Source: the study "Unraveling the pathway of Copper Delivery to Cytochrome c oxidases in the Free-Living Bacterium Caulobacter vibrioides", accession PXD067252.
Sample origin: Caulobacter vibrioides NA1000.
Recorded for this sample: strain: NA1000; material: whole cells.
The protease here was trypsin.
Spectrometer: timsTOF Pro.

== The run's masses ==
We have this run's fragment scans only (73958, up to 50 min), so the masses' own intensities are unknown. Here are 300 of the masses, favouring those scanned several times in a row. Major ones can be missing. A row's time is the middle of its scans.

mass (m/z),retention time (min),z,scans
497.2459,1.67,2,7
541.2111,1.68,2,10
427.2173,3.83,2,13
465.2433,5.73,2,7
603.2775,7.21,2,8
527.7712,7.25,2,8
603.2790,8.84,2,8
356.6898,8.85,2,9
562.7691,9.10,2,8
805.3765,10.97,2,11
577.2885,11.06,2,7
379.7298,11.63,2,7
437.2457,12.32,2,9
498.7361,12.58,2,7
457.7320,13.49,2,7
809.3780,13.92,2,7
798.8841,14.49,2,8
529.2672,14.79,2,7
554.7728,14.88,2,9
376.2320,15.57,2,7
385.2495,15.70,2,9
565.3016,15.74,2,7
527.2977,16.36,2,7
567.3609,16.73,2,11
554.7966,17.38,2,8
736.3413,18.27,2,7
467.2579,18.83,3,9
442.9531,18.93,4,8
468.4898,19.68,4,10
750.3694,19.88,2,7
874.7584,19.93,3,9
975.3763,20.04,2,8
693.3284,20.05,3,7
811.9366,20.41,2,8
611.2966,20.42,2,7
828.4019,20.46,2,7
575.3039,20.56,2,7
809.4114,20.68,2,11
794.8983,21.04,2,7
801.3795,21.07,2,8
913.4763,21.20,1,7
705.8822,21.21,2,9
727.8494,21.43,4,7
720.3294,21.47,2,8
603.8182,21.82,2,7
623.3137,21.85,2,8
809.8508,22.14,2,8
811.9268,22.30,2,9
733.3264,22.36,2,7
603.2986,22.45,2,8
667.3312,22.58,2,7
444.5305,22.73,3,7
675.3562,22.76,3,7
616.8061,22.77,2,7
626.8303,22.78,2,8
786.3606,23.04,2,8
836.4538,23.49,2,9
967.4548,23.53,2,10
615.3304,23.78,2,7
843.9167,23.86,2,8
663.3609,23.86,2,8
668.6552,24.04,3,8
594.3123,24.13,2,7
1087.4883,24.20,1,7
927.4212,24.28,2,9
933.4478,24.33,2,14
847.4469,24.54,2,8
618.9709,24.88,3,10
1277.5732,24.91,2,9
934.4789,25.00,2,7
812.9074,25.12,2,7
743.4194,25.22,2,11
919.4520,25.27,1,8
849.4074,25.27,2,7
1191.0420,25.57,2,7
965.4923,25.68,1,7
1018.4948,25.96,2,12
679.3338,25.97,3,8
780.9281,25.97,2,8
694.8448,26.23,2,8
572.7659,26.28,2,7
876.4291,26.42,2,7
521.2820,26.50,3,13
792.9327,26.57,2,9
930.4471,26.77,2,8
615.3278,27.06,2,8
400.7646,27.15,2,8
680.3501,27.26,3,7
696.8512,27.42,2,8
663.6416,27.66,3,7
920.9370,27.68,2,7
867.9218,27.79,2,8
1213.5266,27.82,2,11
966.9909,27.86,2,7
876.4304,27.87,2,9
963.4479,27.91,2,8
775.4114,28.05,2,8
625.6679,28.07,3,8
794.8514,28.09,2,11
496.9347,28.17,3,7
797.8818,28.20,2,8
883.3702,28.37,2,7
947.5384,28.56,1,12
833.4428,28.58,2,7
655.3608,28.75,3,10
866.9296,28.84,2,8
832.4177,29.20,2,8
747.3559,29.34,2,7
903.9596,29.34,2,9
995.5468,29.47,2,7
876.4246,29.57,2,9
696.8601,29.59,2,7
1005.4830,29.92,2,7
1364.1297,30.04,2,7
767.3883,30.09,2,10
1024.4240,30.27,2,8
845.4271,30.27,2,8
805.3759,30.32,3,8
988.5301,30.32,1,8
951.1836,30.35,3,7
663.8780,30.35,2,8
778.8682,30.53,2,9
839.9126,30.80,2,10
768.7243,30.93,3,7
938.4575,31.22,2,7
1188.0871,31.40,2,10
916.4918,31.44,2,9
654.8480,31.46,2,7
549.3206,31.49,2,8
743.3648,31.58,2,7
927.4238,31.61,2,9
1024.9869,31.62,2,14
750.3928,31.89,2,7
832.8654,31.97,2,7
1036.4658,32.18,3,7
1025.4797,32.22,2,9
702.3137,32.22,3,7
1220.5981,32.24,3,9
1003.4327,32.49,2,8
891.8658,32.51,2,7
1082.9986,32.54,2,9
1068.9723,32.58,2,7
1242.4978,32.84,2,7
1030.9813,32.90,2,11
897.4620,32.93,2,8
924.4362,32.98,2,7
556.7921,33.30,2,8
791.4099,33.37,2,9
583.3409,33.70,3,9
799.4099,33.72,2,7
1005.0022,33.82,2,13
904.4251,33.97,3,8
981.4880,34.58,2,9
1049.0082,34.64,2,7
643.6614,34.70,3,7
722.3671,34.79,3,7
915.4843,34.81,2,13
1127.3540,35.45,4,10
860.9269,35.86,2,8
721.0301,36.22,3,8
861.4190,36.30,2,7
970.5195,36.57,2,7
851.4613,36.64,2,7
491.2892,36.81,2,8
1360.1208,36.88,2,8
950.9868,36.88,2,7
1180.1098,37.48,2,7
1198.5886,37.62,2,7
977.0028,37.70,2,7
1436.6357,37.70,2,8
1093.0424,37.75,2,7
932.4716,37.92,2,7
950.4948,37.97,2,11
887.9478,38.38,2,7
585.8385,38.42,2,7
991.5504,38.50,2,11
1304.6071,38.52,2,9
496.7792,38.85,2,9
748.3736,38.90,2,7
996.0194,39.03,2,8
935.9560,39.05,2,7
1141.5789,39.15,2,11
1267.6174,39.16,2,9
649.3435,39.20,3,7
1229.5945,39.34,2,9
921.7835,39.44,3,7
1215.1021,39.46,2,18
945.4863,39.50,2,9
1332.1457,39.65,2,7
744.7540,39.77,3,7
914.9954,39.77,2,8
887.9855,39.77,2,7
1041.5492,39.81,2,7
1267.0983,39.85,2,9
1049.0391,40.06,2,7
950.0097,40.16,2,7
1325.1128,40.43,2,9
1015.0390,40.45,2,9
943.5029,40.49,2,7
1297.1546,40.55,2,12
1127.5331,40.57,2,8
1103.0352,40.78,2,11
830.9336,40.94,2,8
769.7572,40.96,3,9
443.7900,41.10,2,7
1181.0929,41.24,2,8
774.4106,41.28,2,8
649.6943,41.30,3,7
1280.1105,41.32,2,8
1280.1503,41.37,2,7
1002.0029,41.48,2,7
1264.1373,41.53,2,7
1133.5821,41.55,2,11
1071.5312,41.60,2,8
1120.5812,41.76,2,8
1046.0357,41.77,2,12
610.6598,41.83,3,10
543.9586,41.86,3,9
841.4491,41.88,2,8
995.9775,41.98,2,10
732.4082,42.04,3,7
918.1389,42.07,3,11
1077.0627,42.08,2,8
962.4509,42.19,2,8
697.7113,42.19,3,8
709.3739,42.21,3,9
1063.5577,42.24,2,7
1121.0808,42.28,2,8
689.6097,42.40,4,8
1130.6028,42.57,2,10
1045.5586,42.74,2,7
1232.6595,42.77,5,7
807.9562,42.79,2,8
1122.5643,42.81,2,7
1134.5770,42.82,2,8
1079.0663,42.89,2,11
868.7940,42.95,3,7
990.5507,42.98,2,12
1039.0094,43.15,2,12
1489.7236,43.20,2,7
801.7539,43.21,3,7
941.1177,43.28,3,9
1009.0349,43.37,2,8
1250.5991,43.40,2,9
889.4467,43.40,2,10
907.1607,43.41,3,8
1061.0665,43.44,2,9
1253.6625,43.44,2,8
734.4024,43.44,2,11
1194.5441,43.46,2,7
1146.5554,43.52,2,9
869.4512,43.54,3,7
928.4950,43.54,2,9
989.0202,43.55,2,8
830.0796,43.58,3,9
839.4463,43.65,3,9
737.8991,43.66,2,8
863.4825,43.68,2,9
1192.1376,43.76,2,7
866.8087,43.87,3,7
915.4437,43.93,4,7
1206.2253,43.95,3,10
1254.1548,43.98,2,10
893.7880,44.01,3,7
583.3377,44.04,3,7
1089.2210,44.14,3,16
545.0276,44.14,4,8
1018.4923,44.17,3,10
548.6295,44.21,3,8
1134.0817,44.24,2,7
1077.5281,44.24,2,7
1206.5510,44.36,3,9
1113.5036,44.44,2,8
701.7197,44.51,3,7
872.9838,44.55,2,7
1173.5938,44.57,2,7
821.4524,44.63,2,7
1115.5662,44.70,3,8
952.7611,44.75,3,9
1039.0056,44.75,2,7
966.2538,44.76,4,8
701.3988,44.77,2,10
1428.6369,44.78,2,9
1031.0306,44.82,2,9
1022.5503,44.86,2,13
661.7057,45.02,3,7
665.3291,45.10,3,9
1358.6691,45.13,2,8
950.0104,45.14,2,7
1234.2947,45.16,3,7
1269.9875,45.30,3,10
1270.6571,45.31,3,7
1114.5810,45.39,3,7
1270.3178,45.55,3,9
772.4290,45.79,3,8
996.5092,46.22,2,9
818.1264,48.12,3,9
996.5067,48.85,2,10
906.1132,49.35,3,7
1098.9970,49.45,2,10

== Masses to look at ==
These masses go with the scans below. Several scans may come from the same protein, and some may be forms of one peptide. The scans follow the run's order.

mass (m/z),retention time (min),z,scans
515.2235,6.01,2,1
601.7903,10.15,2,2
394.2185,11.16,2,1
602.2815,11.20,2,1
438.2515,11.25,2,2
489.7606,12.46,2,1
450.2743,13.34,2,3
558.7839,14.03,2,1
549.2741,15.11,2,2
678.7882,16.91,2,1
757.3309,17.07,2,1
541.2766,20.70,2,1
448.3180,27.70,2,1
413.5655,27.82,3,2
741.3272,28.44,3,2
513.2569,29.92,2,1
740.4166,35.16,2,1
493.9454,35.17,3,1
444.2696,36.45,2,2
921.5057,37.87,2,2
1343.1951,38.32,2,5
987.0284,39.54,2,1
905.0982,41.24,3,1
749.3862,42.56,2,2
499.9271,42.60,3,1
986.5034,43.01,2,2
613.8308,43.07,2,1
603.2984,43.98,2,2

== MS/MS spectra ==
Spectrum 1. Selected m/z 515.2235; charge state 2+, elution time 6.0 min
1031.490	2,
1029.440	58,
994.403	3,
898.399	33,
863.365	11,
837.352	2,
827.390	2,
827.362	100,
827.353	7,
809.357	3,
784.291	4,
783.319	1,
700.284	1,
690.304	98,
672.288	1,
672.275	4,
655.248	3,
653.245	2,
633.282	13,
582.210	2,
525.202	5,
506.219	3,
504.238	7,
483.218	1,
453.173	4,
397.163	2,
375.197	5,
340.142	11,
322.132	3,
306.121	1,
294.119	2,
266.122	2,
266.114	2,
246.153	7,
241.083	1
Candidate sequences:
  MAHGEEEAR [0.99]
Explained peaks: y2 = 246.153, y3 = 375.197, y4 = 504.238, y5 = 633.282, y6 = 690.304, y7 = 827.362, y8 = 898.399, b3 = 340.142, b4 = 397.163, b6 = 655.248, b7 = 784.291, y6-H2O = 672.288, y7-H2O = 809.357, b3-H2O = 322.132, p-H2O²⁺ = 506.219, p = 1029.440, internal AHG = 266.122, internal HGEE = 453.173

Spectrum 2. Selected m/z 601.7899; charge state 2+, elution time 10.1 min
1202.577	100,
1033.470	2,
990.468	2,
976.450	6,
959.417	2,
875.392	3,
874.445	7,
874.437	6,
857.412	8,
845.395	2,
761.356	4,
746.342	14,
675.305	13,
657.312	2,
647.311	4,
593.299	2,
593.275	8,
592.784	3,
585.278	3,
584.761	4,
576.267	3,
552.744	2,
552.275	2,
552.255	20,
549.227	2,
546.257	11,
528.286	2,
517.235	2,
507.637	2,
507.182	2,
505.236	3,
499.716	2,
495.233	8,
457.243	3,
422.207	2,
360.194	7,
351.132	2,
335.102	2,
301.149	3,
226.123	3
Candidate sequences:
  VNDKAEADANR [0.99]
Explained peaks: y3 = 360.194, y5 = 546.257, y6 = 675.305, y7 = 746.342, y8 = 874.437, y9²⁺ = 495.233, y10²⁺ = 552.255, b4 = 457.243, b5 = 528.286, b6 = 657.312, y8-NH3 = 857.412, a3 = 301.149, p-H2O²⁺ = 592.784, p-NH3²⁺ = 593.275, p = 1202.577

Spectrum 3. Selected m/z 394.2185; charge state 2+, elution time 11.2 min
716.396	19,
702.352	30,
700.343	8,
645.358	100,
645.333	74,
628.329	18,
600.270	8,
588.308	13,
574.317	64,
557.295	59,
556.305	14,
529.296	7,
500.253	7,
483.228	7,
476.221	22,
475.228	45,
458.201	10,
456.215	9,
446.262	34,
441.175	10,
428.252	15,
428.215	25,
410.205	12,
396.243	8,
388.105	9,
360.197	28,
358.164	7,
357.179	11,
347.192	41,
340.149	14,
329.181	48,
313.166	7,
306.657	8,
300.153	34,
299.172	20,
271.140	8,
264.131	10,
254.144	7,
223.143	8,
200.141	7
Candidate sequences:
  AAAQVEAK [0.99]
Explained peaks: y3 = 347.192, y4 = 446.262, y5 = 574.317, y6 = 645.358, y7 = 716.396, y2-H2O = 200.141, y3-H2O = 329.181, y4-H2O = 428.252, y5-H2O = 556.305, y5-NH3 = 557.295, y6-NH3 = 628.329, internal AAQ = 271.140, internal AQV = 299.172, internal QVE = 357.179, internal AQVE = 428.215

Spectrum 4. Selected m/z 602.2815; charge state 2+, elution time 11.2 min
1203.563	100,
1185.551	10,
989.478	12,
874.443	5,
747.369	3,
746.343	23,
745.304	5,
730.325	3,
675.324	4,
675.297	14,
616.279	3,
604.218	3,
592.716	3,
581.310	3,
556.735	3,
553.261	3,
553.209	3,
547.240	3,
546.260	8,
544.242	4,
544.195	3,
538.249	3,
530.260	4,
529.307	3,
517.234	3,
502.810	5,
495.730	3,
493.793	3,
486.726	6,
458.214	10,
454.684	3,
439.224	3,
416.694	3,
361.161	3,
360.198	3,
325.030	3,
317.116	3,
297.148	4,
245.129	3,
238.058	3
Compared with scan 2, the neutral mass is about 0.98 Da heavier. Shared peaks include that scan's y3, y5, y6, y7 and y8.
Candidate sequences:
  VN[Deamidated]DKAEADANR [0.90]
Explained peaks: y3 = 360.198, y5 = 546.260, y6 = 675.297, y7 = 746.343, y8 = 874.443, y9 = 989.478, b9²⁺ = 458.214, y9-NH3²⁺ = 486.726, y10-NH3²⁺ = 544.242, p = 1203.563

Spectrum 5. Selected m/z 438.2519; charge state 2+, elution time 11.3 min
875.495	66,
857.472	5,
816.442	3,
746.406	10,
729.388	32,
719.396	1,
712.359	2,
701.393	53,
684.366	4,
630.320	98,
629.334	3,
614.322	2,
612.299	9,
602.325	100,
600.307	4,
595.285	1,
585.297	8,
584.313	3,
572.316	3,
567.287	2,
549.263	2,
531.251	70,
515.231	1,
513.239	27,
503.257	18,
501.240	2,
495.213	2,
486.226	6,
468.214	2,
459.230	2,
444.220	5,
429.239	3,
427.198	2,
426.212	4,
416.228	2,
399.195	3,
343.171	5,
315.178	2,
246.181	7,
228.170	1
Candidate sequences:
  RGETSVVK [0.99]
Explained peaks: y2 = 246.181, y7 = 719.396, b3 = 343.171, b4 = 444.220, b5 = 531.251, b6 = 630.320, b7 = 729.388, y2-H2O = 228.170, b4-H2O = 426.212, b4-NH3 = 427.198, b5-H2O = 513.239, b7-NH3 = 712.359, a3 = 315.178, a4 = 416.228, a5 = 503.257, a6 = 602.325, a7 = 701.393, p = 875.495

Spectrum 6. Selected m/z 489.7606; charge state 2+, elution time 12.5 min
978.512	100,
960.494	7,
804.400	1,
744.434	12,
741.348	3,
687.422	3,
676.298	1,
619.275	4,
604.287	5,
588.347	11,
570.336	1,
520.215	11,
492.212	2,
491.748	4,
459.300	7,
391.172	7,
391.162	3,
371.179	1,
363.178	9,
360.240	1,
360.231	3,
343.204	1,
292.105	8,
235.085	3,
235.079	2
Candidate sequences:
  HN[Ammonia-loss]GVEVGKR [0.75]
Explained peaks: y3 = 360.231, y4 = 459.300, y5 = 588.347, y6 = 687.422, y7 = 744.434, b2 = 235.085, b3 = 292.105, b4 = 391.172, b5 = 520.215, b6 = 619.275, b7 = 676.298, b8 = 804.400, y3-NH3 = 343.204, y5-H2O = 570.336, a4 = 363.178, p = 978.512

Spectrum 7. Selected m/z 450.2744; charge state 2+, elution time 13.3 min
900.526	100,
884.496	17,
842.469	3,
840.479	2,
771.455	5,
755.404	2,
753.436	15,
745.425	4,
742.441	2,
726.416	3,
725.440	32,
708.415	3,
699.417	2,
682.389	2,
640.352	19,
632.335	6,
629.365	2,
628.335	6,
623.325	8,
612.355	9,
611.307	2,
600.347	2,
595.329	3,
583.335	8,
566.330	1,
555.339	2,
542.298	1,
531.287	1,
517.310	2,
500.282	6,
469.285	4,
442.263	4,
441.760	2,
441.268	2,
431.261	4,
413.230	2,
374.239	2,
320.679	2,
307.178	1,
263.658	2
Candidate sequences:
  RLAQGGGLK [0.99]
Explained peaks: y4 = 374.239, y5 = 431.261, b4 = 469.285, b5²⁺ = 263.658, b6 = 583.335, b7 = 640.352, b7²⁺ = 320.679, b8 = 753.436, y6-NH3 = 542.298, y8-NH3 = 726.416, b7-NH3 = 623.325, a6 = 555.339, a7 = 612.355, a8 = 725.440, p-H2O²⁺ = 441.268, p-NH3²⁺ = 441.760

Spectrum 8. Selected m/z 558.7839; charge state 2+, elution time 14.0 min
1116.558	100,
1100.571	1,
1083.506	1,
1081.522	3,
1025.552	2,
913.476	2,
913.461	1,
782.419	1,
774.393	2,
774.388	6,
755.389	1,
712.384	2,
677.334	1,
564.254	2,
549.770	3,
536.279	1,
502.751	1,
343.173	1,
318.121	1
Candidate sequences:
  GERPLASAC[Carbamidomethyl]R [0.90]
Explained peaks: y5 = 564.254, y6 = 677.334, y7 = 774.393, b3 = 343.173, b8 = 782.419, y2-NH3 = 318.121, y8-NH3 = 913.461, b5-NH3 = 536.279, p-H2O²⁺ = 549.770, p = 1116.558

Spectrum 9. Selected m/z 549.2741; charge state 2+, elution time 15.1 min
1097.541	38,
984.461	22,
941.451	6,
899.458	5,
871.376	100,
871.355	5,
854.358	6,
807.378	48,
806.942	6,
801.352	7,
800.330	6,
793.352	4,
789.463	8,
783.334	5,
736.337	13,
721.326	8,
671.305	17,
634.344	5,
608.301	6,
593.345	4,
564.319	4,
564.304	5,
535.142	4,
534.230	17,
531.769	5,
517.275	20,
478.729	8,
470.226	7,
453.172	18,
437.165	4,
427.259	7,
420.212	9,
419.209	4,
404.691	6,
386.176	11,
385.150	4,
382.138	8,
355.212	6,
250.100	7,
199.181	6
Candidate sequences:
  LIAEHDM[Oxidation]PR [0.99]
Explained peaks: y3 = 419.209, y4 = 534.230, y5 = 671.305, y6 = 800.330, y7 = 871.376, y8 = 984.461, b4 = 427.259, b5 = 564.319, y3-CH4SO = 355.212, y6-CH4SO = 736.337, y7-CH4SO = 807.378, y7-NH3 = 854.358, b7-H2O²⁺ = 404.691, a2 = 199.181, p-CH4SO²⁺ = 517.275, p = 1097.541, internal EHD = 382.138, internal AEHD = 453.172

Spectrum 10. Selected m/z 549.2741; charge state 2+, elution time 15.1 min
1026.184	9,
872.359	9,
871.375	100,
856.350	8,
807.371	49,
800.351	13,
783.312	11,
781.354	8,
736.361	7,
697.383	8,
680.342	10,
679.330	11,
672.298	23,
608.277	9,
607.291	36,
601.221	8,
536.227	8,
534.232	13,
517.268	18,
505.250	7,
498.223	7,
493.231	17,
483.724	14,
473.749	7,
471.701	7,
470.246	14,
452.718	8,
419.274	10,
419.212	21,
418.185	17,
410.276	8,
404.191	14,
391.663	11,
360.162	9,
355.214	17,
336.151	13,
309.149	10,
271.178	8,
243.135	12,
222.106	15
Same precursor as scan 9 and at about the same time. Recurring here: that scan's y3, y4 and y7.
Candidate sequences:
  LIAEHDM[Oxidation]PR [0.99]
Explained peaks: y3 = 419.212, y4 = 534.232, y5²⁺ = 336.151, y6 = 800.351, y7 = 871.375, b6 = 679.330, y6-NH3 = 783.312, y6-H2O²⁺ = 391.663, y8-H2O²⁺ = 483.724

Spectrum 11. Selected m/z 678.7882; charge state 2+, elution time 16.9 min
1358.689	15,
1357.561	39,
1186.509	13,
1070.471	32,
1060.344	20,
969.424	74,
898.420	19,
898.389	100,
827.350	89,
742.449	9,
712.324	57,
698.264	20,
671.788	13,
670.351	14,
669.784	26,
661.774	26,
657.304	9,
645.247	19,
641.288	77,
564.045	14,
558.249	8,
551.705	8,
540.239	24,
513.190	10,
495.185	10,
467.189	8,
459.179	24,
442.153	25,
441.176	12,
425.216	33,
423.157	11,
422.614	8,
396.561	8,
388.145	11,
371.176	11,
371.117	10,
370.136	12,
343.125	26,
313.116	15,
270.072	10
Candidate sequences:
  NGDTAADATDSYR [0.99]
Explained peaks: y3 = 425.216, y4 = 540.239, y5 = 641.288, y6 = 712.324, y7 = 827.350, y8 = 898.389, y9 = 969.424, y10 = 1070.471, b4 = 388.145, b5 = 459.179, b7 = 645.247, b3-NH3 = 270.072, b4-H2O = 370.136, b4-NH3 = 371.117, b5-H2O = 441.176, b5-NH3 = 442.153, b6-NH3 = 513.190, p-H2O²⁺ = 669.784

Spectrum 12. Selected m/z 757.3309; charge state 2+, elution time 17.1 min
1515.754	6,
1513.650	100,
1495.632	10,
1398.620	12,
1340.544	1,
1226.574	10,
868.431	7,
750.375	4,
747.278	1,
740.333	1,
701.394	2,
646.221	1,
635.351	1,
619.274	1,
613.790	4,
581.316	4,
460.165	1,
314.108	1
Candidate sequences:
  N[Deamidated]GDTAADATDSYRR [0.90]
Explained peaks: y4 = 581.316, y7 = 868.431, y11 = 1226.574, y11²⁺ = 613.790, y13 = 1398.620, b5 = 460.165, p = 1513.650

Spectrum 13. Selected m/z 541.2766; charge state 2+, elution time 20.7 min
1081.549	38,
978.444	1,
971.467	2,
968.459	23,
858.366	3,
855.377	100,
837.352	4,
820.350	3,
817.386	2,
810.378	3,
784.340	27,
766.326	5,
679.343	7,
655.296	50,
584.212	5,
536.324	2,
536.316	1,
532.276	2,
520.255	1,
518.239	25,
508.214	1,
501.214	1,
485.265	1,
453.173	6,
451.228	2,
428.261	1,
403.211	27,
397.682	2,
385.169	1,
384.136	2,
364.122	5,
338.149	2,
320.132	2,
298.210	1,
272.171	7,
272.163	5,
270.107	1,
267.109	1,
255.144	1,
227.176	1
Against scan 9, this peptide measures about 15.99 Da lighter. Moved by the same mass: scan 9's y3 to 403.211, y4 to 518.239, y5 to 655.296, y6 to 784.340, y7 to 855.377.
Candidate sequences:
  LIAEHDMPR [0.99]
Explained peaks: y2 = 272.171, y3 = 403.211, y4 = 518.239, y5 = 655.296, y6 = 784.340, y7 = 855.377, y8 = 968.459, b2 = 227.176, b3 = 298.210, b6 = 679.343, b7 = 810.378, y2-NH3 = 255.144, y4-NH3 = 501.214, y6-H2O = 766.326, p-H2O²⁺ = 532.276, p = 1081.549, internal EH = 267.109, internal HDM = 384.136, internal IAEH = 451.228, internal AEHD = 453.173

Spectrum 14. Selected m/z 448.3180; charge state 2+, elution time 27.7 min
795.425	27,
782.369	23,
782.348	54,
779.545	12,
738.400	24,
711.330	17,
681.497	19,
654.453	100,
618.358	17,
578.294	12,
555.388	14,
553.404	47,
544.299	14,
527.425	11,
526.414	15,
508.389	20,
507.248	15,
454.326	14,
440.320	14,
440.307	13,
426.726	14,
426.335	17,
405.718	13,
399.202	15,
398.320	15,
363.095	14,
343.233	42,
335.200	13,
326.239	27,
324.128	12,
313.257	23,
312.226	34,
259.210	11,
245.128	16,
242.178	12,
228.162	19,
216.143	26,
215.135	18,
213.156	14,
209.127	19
Candidate sequences:
  KIVLVKPV [0.95]
Explained peaks: y2 = 215.135, y3 = 343.233, y5 = 555.388, y6 = 654.453, b5 = 553.404, b6 = 681.497, a3 = 313.257, internal VLV = 312.226, internal VLVK = 440.320

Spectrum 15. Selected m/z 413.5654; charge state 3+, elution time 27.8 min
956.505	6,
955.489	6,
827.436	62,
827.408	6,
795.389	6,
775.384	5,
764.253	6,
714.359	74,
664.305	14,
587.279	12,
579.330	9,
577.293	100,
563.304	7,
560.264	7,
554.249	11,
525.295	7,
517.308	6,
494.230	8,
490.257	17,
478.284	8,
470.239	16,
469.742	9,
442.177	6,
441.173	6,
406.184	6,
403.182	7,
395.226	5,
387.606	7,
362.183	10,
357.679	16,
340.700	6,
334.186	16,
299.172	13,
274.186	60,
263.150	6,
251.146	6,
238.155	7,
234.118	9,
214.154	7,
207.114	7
Candidate sequences:
  LGLQLHSTDVR [0.99]
Explained peaks: y2 = 274.186, y4 = 490.257, y5 = 577.293, y6 = 714.359, y6²⁺ = 357.679, y7 = 827.436, y8 = 955.489, y10²⁺ = 563.304, y5-NH3 = 560.264, y8-NH3²⁺ = 469.742, b4-NH3 = 395.226, internal GLQ = 299.172, internal STDV = 403.182, internal HSTD = 441.173

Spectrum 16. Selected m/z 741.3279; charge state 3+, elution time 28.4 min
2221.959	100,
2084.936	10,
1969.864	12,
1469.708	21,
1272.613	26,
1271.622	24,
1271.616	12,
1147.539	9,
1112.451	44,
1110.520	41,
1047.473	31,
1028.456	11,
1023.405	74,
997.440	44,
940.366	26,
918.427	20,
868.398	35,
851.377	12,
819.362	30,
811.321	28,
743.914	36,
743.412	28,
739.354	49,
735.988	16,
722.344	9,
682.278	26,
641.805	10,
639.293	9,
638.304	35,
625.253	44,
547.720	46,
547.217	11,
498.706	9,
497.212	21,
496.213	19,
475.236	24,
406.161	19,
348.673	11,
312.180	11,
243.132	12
Candidate sequences:
  HDTAAEGEETALEETYYHR [0.99]
Explained peaks: y2 = 312.180, y3 = 475.236, y4 = 638.304, y5 = 739.354, y6 = 868.398, y7 = 997.440, y8 = 1110.520, y10²⁺ = 641.805, y17 = 1969.864, y18 = 2084.936, b5 = 496.213, b6 = 625.253, b7 = 682.278, b8 = 811.321, b8²⁺ = 406.161, b9 = 940.366, b11 = 1112.451, y6-NH3 = 851.377, b10-H2O = 1023.405, b11-H2O²⁺ = 547.720, p = 2221.959, internal LE = 243.132

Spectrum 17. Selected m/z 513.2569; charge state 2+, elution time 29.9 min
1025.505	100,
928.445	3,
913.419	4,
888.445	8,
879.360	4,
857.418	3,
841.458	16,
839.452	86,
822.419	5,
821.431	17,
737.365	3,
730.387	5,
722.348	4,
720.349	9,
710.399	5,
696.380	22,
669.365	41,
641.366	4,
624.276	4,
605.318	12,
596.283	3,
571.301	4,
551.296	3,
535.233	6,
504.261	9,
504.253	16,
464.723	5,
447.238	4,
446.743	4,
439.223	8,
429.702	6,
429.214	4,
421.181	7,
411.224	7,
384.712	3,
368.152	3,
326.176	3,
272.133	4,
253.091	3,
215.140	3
Candidate sequences:
  PAHDWIMR [0.45]
Explained peaks: y4 = 605.318, y6 = 857.418, y6²⁺ = 429.214, y7 = 928.445, y7²⁺ = 464.723, b4 = 421.181, b6 = 720.349, p-H2O²⁺ = 504.253

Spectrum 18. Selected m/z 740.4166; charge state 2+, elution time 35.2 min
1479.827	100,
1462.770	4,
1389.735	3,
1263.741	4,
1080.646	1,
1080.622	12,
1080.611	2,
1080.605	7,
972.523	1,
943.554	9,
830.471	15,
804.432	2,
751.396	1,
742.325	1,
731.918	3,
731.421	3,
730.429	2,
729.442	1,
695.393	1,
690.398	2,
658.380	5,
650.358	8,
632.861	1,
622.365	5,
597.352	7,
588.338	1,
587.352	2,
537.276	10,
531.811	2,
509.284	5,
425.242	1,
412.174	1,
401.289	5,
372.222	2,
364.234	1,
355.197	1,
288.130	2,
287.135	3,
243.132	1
Candidate sequences:
  TNALHLTAAGEILR [0.99]
Explained peaks: y3 = 401.289, y5 = 587.352, y6 = 658.380, y8 = 830.471, y9 = 943.554, y10 = 1080.611, y11²⁺ = 597.352, y12²⁺ = 632.861, b3 = 287.135, b5 = 537.276, b6 = 650.358, b7 = 751.396, y10-H2O²⁺ = 531.811, y11-H2O²⁺ = 588.338, b8-H2O = 804.432, a5 = 509.284, a6 = 622.365, p-H2O²⁺ = 731.421, p-NH3²⁺ = 731.918, p = 1479.827, internal LHL = 364.234

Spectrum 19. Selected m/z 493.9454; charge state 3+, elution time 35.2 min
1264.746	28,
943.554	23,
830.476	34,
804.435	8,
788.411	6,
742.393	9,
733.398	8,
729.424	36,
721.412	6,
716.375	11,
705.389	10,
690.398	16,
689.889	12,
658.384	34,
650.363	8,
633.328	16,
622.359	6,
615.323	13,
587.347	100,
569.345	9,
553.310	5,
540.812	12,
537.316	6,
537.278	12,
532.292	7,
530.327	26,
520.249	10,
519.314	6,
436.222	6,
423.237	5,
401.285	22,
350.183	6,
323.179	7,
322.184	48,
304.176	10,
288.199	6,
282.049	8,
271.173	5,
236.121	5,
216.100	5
Same neutral mass as scan 18, in a different charge state and at about the same time. The peaks in common include scan 18's b5, b6, y3, y5, y6, y8 and y9.
Candidate sequences:
  TNALHLTAAGEILR [0.99]
Explained peaks: y2 = 288.199, y3 = 401.285, y4 = 530.327, y5 = 587.347, y6 = 658.384, y7 = 729.424, y8 = 830.476, y9 = 943.554, y10²⁺ = 540.812, y12 = 1264.746, y13²⁺ = 689.889, b2 = 216.100, b5 = 537.278, b6 = 650.363, y2-NH3 = 271.173, y5-H2O = 569.345, y10-NH3²⁺ = 532.292, b5-NH3 = 520.249, b6-NH3 = 633.328, b7-H2O = 733.398, b8-H2O = 804.435, internal ALH = 322.184, internal HLTA = 423.237

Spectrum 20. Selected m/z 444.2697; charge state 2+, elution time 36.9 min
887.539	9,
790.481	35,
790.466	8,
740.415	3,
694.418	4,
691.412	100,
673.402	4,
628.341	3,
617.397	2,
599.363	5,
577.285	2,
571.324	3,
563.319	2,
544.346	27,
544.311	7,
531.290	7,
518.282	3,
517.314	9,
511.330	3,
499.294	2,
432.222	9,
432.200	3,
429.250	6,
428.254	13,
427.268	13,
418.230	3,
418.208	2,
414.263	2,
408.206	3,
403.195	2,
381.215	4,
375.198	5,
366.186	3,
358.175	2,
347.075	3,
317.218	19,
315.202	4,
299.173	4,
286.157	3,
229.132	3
Candidate sequences:
  PVFVQGLK [0.99]
Explained peaks: y3 = 317.218, y5 = 544.346, y6 = 691.412, y7 = 790.481, b5 = 571.324, b6 = 628.341, y4-H2O = 427.268, y4-NH3 = 428.254, p = 887.539, internal QGL = 299.173, internal FVQG = 432.222

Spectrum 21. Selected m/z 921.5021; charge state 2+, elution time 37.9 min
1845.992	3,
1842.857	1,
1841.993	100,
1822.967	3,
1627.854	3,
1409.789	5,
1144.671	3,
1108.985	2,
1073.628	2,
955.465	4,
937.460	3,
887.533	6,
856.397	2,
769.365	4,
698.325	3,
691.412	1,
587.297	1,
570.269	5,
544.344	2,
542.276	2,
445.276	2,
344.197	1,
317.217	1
Against scan 20, the neutral mass is about 954.46 Da heavier. Recurring here: scan 20's y3, y5 and y6.
Candidate sequences:
  TLSMHQASVPVFVQGLK [0.99]
Explained peaks: y3 = 317.217, y4 = 445.276, y5 = 544.344, y6 = 691.412, y8 = 887.533, y10 = 1073.628, y11 = 1144.671, y13 = 1409.789, y15 = 1627.854, b5 = 570.269, b6 = 698.325, b7 = 769.365, b8 = 856.397, b9 = 955.465, b9-H2O = 937.460, a5 = 542.276, p = 1841.993, internal PVF = 344.197

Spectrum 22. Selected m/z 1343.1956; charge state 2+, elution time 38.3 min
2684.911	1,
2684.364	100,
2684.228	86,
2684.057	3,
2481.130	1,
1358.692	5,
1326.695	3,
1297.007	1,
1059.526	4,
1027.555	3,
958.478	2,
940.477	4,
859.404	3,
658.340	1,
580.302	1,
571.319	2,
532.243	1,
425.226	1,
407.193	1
Candidate sequences: no peptide assigned

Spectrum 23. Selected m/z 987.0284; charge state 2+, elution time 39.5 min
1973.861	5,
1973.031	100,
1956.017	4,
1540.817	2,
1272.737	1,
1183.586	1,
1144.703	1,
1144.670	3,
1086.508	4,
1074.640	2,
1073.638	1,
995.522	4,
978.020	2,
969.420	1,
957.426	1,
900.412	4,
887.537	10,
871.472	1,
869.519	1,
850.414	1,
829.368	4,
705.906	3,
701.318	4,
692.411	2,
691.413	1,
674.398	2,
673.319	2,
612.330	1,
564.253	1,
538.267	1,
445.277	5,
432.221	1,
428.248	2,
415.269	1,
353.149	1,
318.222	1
Relative to scan 21, this peptide measures about 131.05 Da heavier. Recurring here: that scan's y4, y6, y8, y10 and y11. Moved by the same mass: scan 21's b5 to 701.318 (b6 here), b6 to 829.368 (b7 here), b7 to 900.412 (b8 here), b9 to 1086.508 (b10 here), y13 to 1540.817 (y14 here).
Candidate sequences:
  MTLSMHQASVPVFVQGLK [0.90]
Explained peaks: y4 = 445.277, y6 = 691.413, y8 = 887.537, y10 = 1073.638, y11 = 1144.670, y12 = 1272.737, y14 = 1540.817, b5 = 564.253, b6 = 701.318, b7 = 829.368, b8 = 900.412, b10 = 1086.508, y4-NH3 = 428.248, y6-NH3 = 674.398, b9-H2O = 969.420, a6 = 673.319, p-H2O²⁺ = 978.020, p = 1973.031

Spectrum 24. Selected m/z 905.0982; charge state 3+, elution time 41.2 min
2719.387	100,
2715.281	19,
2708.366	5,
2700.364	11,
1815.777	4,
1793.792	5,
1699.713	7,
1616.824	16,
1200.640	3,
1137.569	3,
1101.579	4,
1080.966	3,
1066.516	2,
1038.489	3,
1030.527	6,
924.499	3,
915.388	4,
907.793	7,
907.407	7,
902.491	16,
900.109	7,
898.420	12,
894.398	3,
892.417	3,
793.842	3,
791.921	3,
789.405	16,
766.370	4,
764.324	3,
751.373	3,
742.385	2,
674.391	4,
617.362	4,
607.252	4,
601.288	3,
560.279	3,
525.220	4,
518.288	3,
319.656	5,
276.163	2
Candidate sequences:
  AHGC[Carbamidomethyl]VLQMGGSDQWGNILN[Deamidated]GVELTR [0.90]
Explained peaks: y2 = 276.163, y4 = 518.288, y5 = 617.362, y6 = 674.391, y7 = 789.405, y8 = 902.491, y19²⁺ = 1038.489, b5 = 525.220, b6²⁺ = 319.656, b7 = 766.370, b12²⁺ = 607.252, b14²⁺ = 764.324, y13-NH3²⁺ = 742.385, b17-H2O = 1793.792

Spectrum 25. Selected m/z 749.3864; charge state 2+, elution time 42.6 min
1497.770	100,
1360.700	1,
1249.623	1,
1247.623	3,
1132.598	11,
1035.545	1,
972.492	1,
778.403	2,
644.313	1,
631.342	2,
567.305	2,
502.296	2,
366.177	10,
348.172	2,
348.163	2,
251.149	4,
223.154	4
Candidate sequences:
  HIDPSGLFEVLDR [0.99]
Explained peaks: y4 = 502.296, y5 = 631.342, y6 = 778.403, y9 = 1035.545, y10 = 1132.598, y11 = 1247.623, y12 = 1360.700, b2 = 251.149, b3 = 366.177, b3-H2O = 348.163, a2 = 223.154, p = 1497.770

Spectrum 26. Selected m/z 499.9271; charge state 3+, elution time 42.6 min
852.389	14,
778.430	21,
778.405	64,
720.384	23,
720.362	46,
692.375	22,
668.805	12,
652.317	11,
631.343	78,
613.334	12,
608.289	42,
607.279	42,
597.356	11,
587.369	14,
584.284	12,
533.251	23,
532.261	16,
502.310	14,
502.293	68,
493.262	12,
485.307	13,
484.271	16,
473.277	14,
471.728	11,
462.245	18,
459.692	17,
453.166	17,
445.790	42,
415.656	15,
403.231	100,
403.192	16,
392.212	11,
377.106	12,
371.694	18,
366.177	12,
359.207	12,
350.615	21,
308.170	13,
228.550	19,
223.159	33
Same neutral mass as scan 25, in a different charge state and at about the same time. Recurring here: scan 25's b3, y4, y5 and y6.
Candidate sequences:
  HIDPSGLFEVLDR [0.99]
Explained peaks: y3 = 403.231, y4 = 502.293, y5 = 631.343, y6 = 778.405, b3 = 366.177, b6 = 607.279, b7 = 720.362, y5-H2O = 613.334, b5-H2O = 532.261, a2 = 223.159

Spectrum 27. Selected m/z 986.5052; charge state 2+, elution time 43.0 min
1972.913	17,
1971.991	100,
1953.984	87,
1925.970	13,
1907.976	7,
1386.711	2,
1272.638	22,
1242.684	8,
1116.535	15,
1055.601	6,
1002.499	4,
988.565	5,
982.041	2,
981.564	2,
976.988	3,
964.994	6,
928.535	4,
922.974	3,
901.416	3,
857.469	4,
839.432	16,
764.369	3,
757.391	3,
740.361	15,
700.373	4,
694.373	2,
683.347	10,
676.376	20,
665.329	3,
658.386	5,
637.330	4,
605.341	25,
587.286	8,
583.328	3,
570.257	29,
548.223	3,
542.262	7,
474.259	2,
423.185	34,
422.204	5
Candidate sequences:
  QPVDFLGVNYYAPAYVR [0.99]
Explained peaks: y5 = 605.341, y6 = 676.376, y7 = 839.432, y8 = 1002.499, y9 = 1116.535, y11 = 1272.638, b5 = 587.286, b6 = 700.373, b7 = 757.391, b4-H2O = 422.204, b4-NH3 = 423.185, b5-NH3 = 570.257, b6-NH3 = 683.347, b7-NH3 = 740.361, p = 1971.991

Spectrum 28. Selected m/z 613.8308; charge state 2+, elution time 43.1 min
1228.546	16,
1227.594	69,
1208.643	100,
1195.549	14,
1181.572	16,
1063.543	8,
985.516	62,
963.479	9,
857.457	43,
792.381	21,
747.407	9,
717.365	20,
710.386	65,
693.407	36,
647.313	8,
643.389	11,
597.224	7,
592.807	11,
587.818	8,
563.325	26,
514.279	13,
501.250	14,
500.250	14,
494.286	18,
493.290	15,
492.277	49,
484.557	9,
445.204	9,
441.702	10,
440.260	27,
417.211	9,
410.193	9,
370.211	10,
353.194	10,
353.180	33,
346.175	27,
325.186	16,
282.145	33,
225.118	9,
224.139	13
Candidate sequences:
  QLGAFFAPFTK [0.99]
Explained peaks: y4 = 492.277, y5 = 563.325, y6 = 710.386, y7 = 857.457, y9 = 985.516, b4 = 370.211, b2-H2O = 224.139, b3-NH3 = 282.145, b4-NH3 = 353.180, b5-NH3 = 500.250, b6-NH3 = 647.313, b7-H2O = 717.365, b10-NH3 = 1063.543, internal PFT = 346.175, internal APFT = 417.211

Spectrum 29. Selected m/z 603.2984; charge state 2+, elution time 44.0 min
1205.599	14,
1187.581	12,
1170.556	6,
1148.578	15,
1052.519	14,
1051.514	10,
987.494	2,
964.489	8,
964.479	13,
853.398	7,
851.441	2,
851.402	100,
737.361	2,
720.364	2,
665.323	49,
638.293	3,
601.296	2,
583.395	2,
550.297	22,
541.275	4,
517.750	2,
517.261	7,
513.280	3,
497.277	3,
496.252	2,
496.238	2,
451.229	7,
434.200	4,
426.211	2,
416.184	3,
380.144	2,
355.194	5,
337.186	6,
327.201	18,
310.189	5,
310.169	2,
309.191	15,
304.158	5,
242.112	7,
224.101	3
Candidate sequences:
  GPSIWDVFER [0.99]
Explained peaks: y2 = 304.158, y3 = 451.229, y4 = 550.297, y5 = 665.323, y6 = 851.402, y6²⁺ = 426.211, y7 = 964.489, y8 = 1051.514, y9 = 1148.578, b3 = 242.112, b4 = 355.194, b5 = 541.275, y3-NH3 = 434.200, y8-H2O²⁺ = 517.261, y8-NH3²⁺ = 517.750, b3-H2O = 224.101, b4-H2O = 337.186, b6-H2O = 638.293, b7-H2O = 737.361, a4 = 327.201, a5 = 513.280, p = 1205.599

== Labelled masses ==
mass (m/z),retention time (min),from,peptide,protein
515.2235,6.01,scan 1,MAHGEEEAR,tyrS
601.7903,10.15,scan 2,VNDKAEADANR,tyrS
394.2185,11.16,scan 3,AAAQVEAK,DUF1993 domain-containing protein (A0A0H3CD32)
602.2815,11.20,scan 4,VN[Deamidated]DKAEADANR,tyrS
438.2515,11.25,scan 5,RGETSVVK,DUF1993 domain-containing protein (A0A0H3CD32)
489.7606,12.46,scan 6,HN[Ammonia-loss]GVEVGKR (uncertain),"DUF1993 domain-containing protein (A0A0H3CD32), if the peptide is right"
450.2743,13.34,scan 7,RLAQGGGLK,tyrS
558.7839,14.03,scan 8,GERPLASAC[Carbamidomethyl]R,RHH DNA-binding protein (A0A0H3C8C6)
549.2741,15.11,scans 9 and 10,LIAEHDM[Oxidation]PR,iolB
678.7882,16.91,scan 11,NGDTAADATDSYR,Beta-glucosidase (A0A0H3C9V1)
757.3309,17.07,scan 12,N[Deamidated]GDTAADATDSYRR,Beta-glucosidase (A0A0H3C9V1)
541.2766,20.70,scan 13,LIAEHDMPR,iolB
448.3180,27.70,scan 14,KIVLVKPV,tyrS
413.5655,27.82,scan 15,LGLQLHSTDVR,MarR-family transcriptional regulator (A0A0H3C962)
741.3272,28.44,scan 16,HDTAAEGEETALEETYYHR,iolB
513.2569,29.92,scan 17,PAHDWIMR (only a guess),"iolB, if the peptide is right"
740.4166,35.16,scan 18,TNALHLTAAGEILR,MarR-family transcriptional regulator (A0A0H3C962)
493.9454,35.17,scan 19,TNALHLTAAGEILR,MarR-family transcriptional regulator (A0A0H3C962)
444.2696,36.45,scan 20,PVFVQGLK,DUF1993 domain-containing protein (A0A0H3CD32)
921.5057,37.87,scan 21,TLSMHQASVPVFVQGLK,DUF1993 domain-containing protein (A0A0H3CD32)
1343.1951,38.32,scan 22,unknown,-
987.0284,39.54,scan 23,MTLSMHQASVPVFVQGLK,DUF1993 domain-containing protein (A0A0H3CD32)
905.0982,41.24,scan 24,AHGC[Carbamidomethyl]VLQMGGSDQWGNILN[Deamidated]GVELTR,tyrS
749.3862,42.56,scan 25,HIDPSGLFEVLDR,Beta-glucosidase (A0A0H3C9V1)
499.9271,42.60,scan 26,HIDPSGLFEVLDR,Beta-glucosidase (A0A0H3C9V1)
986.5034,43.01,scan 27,QPVDFLGVNYYAPAYVR,Beta-glucosidase (A0A0H3C9V1)
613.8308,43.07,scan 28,QLGAFFAPFTK,Acetyl-coenzyme A synthetase (A0A0H3C820)
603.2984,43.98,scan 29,GPSIWDVFER,Beta-glucosidase (A0A0H3C9V1)

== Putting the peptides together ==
- Scans 1, 2, 4, 7, 14 and 24: 5 peptides of Tyrosine--tRNA ligase (tyrS, B8GWL9). These scans cover residues 193-217, 312-320, 373-392 and 412-419 of its 419 residues.
- Scans 3, 5, 20, 21 and 23: 5 peptides of DUF1993 domain-containing protein (CCNA_03769, A0A0H3CD32). These scans cover residues 1-18, 27-34 and 121-128 of its 168 residues. Scan 6 may belong here too.
- Scans 9, 10, 13 and 16: 2 peptides of Myo-inositol catabolism protein IolB (iolB, A0A0H3C7W4). These scans cover residues 122-130 and 175-193 of its 269 residues. Scan 17 may belong here too.
- Scans 11, 12, 25, 26, 27 and 29: 5 peptides of Beta-glucosidase (CCNA_02220, A0A0H3C9V1). These scans cover residues 66-75, 82-95, 318-334 and 360-372 of its 482 residues.
- Scans 15, 18 and 19: 2 peptides of MarR-family transcriptional regulator (CCNA_02474, A0A0H3C962). These scans cover residues 17-27 and 97-110 of its 158 residues.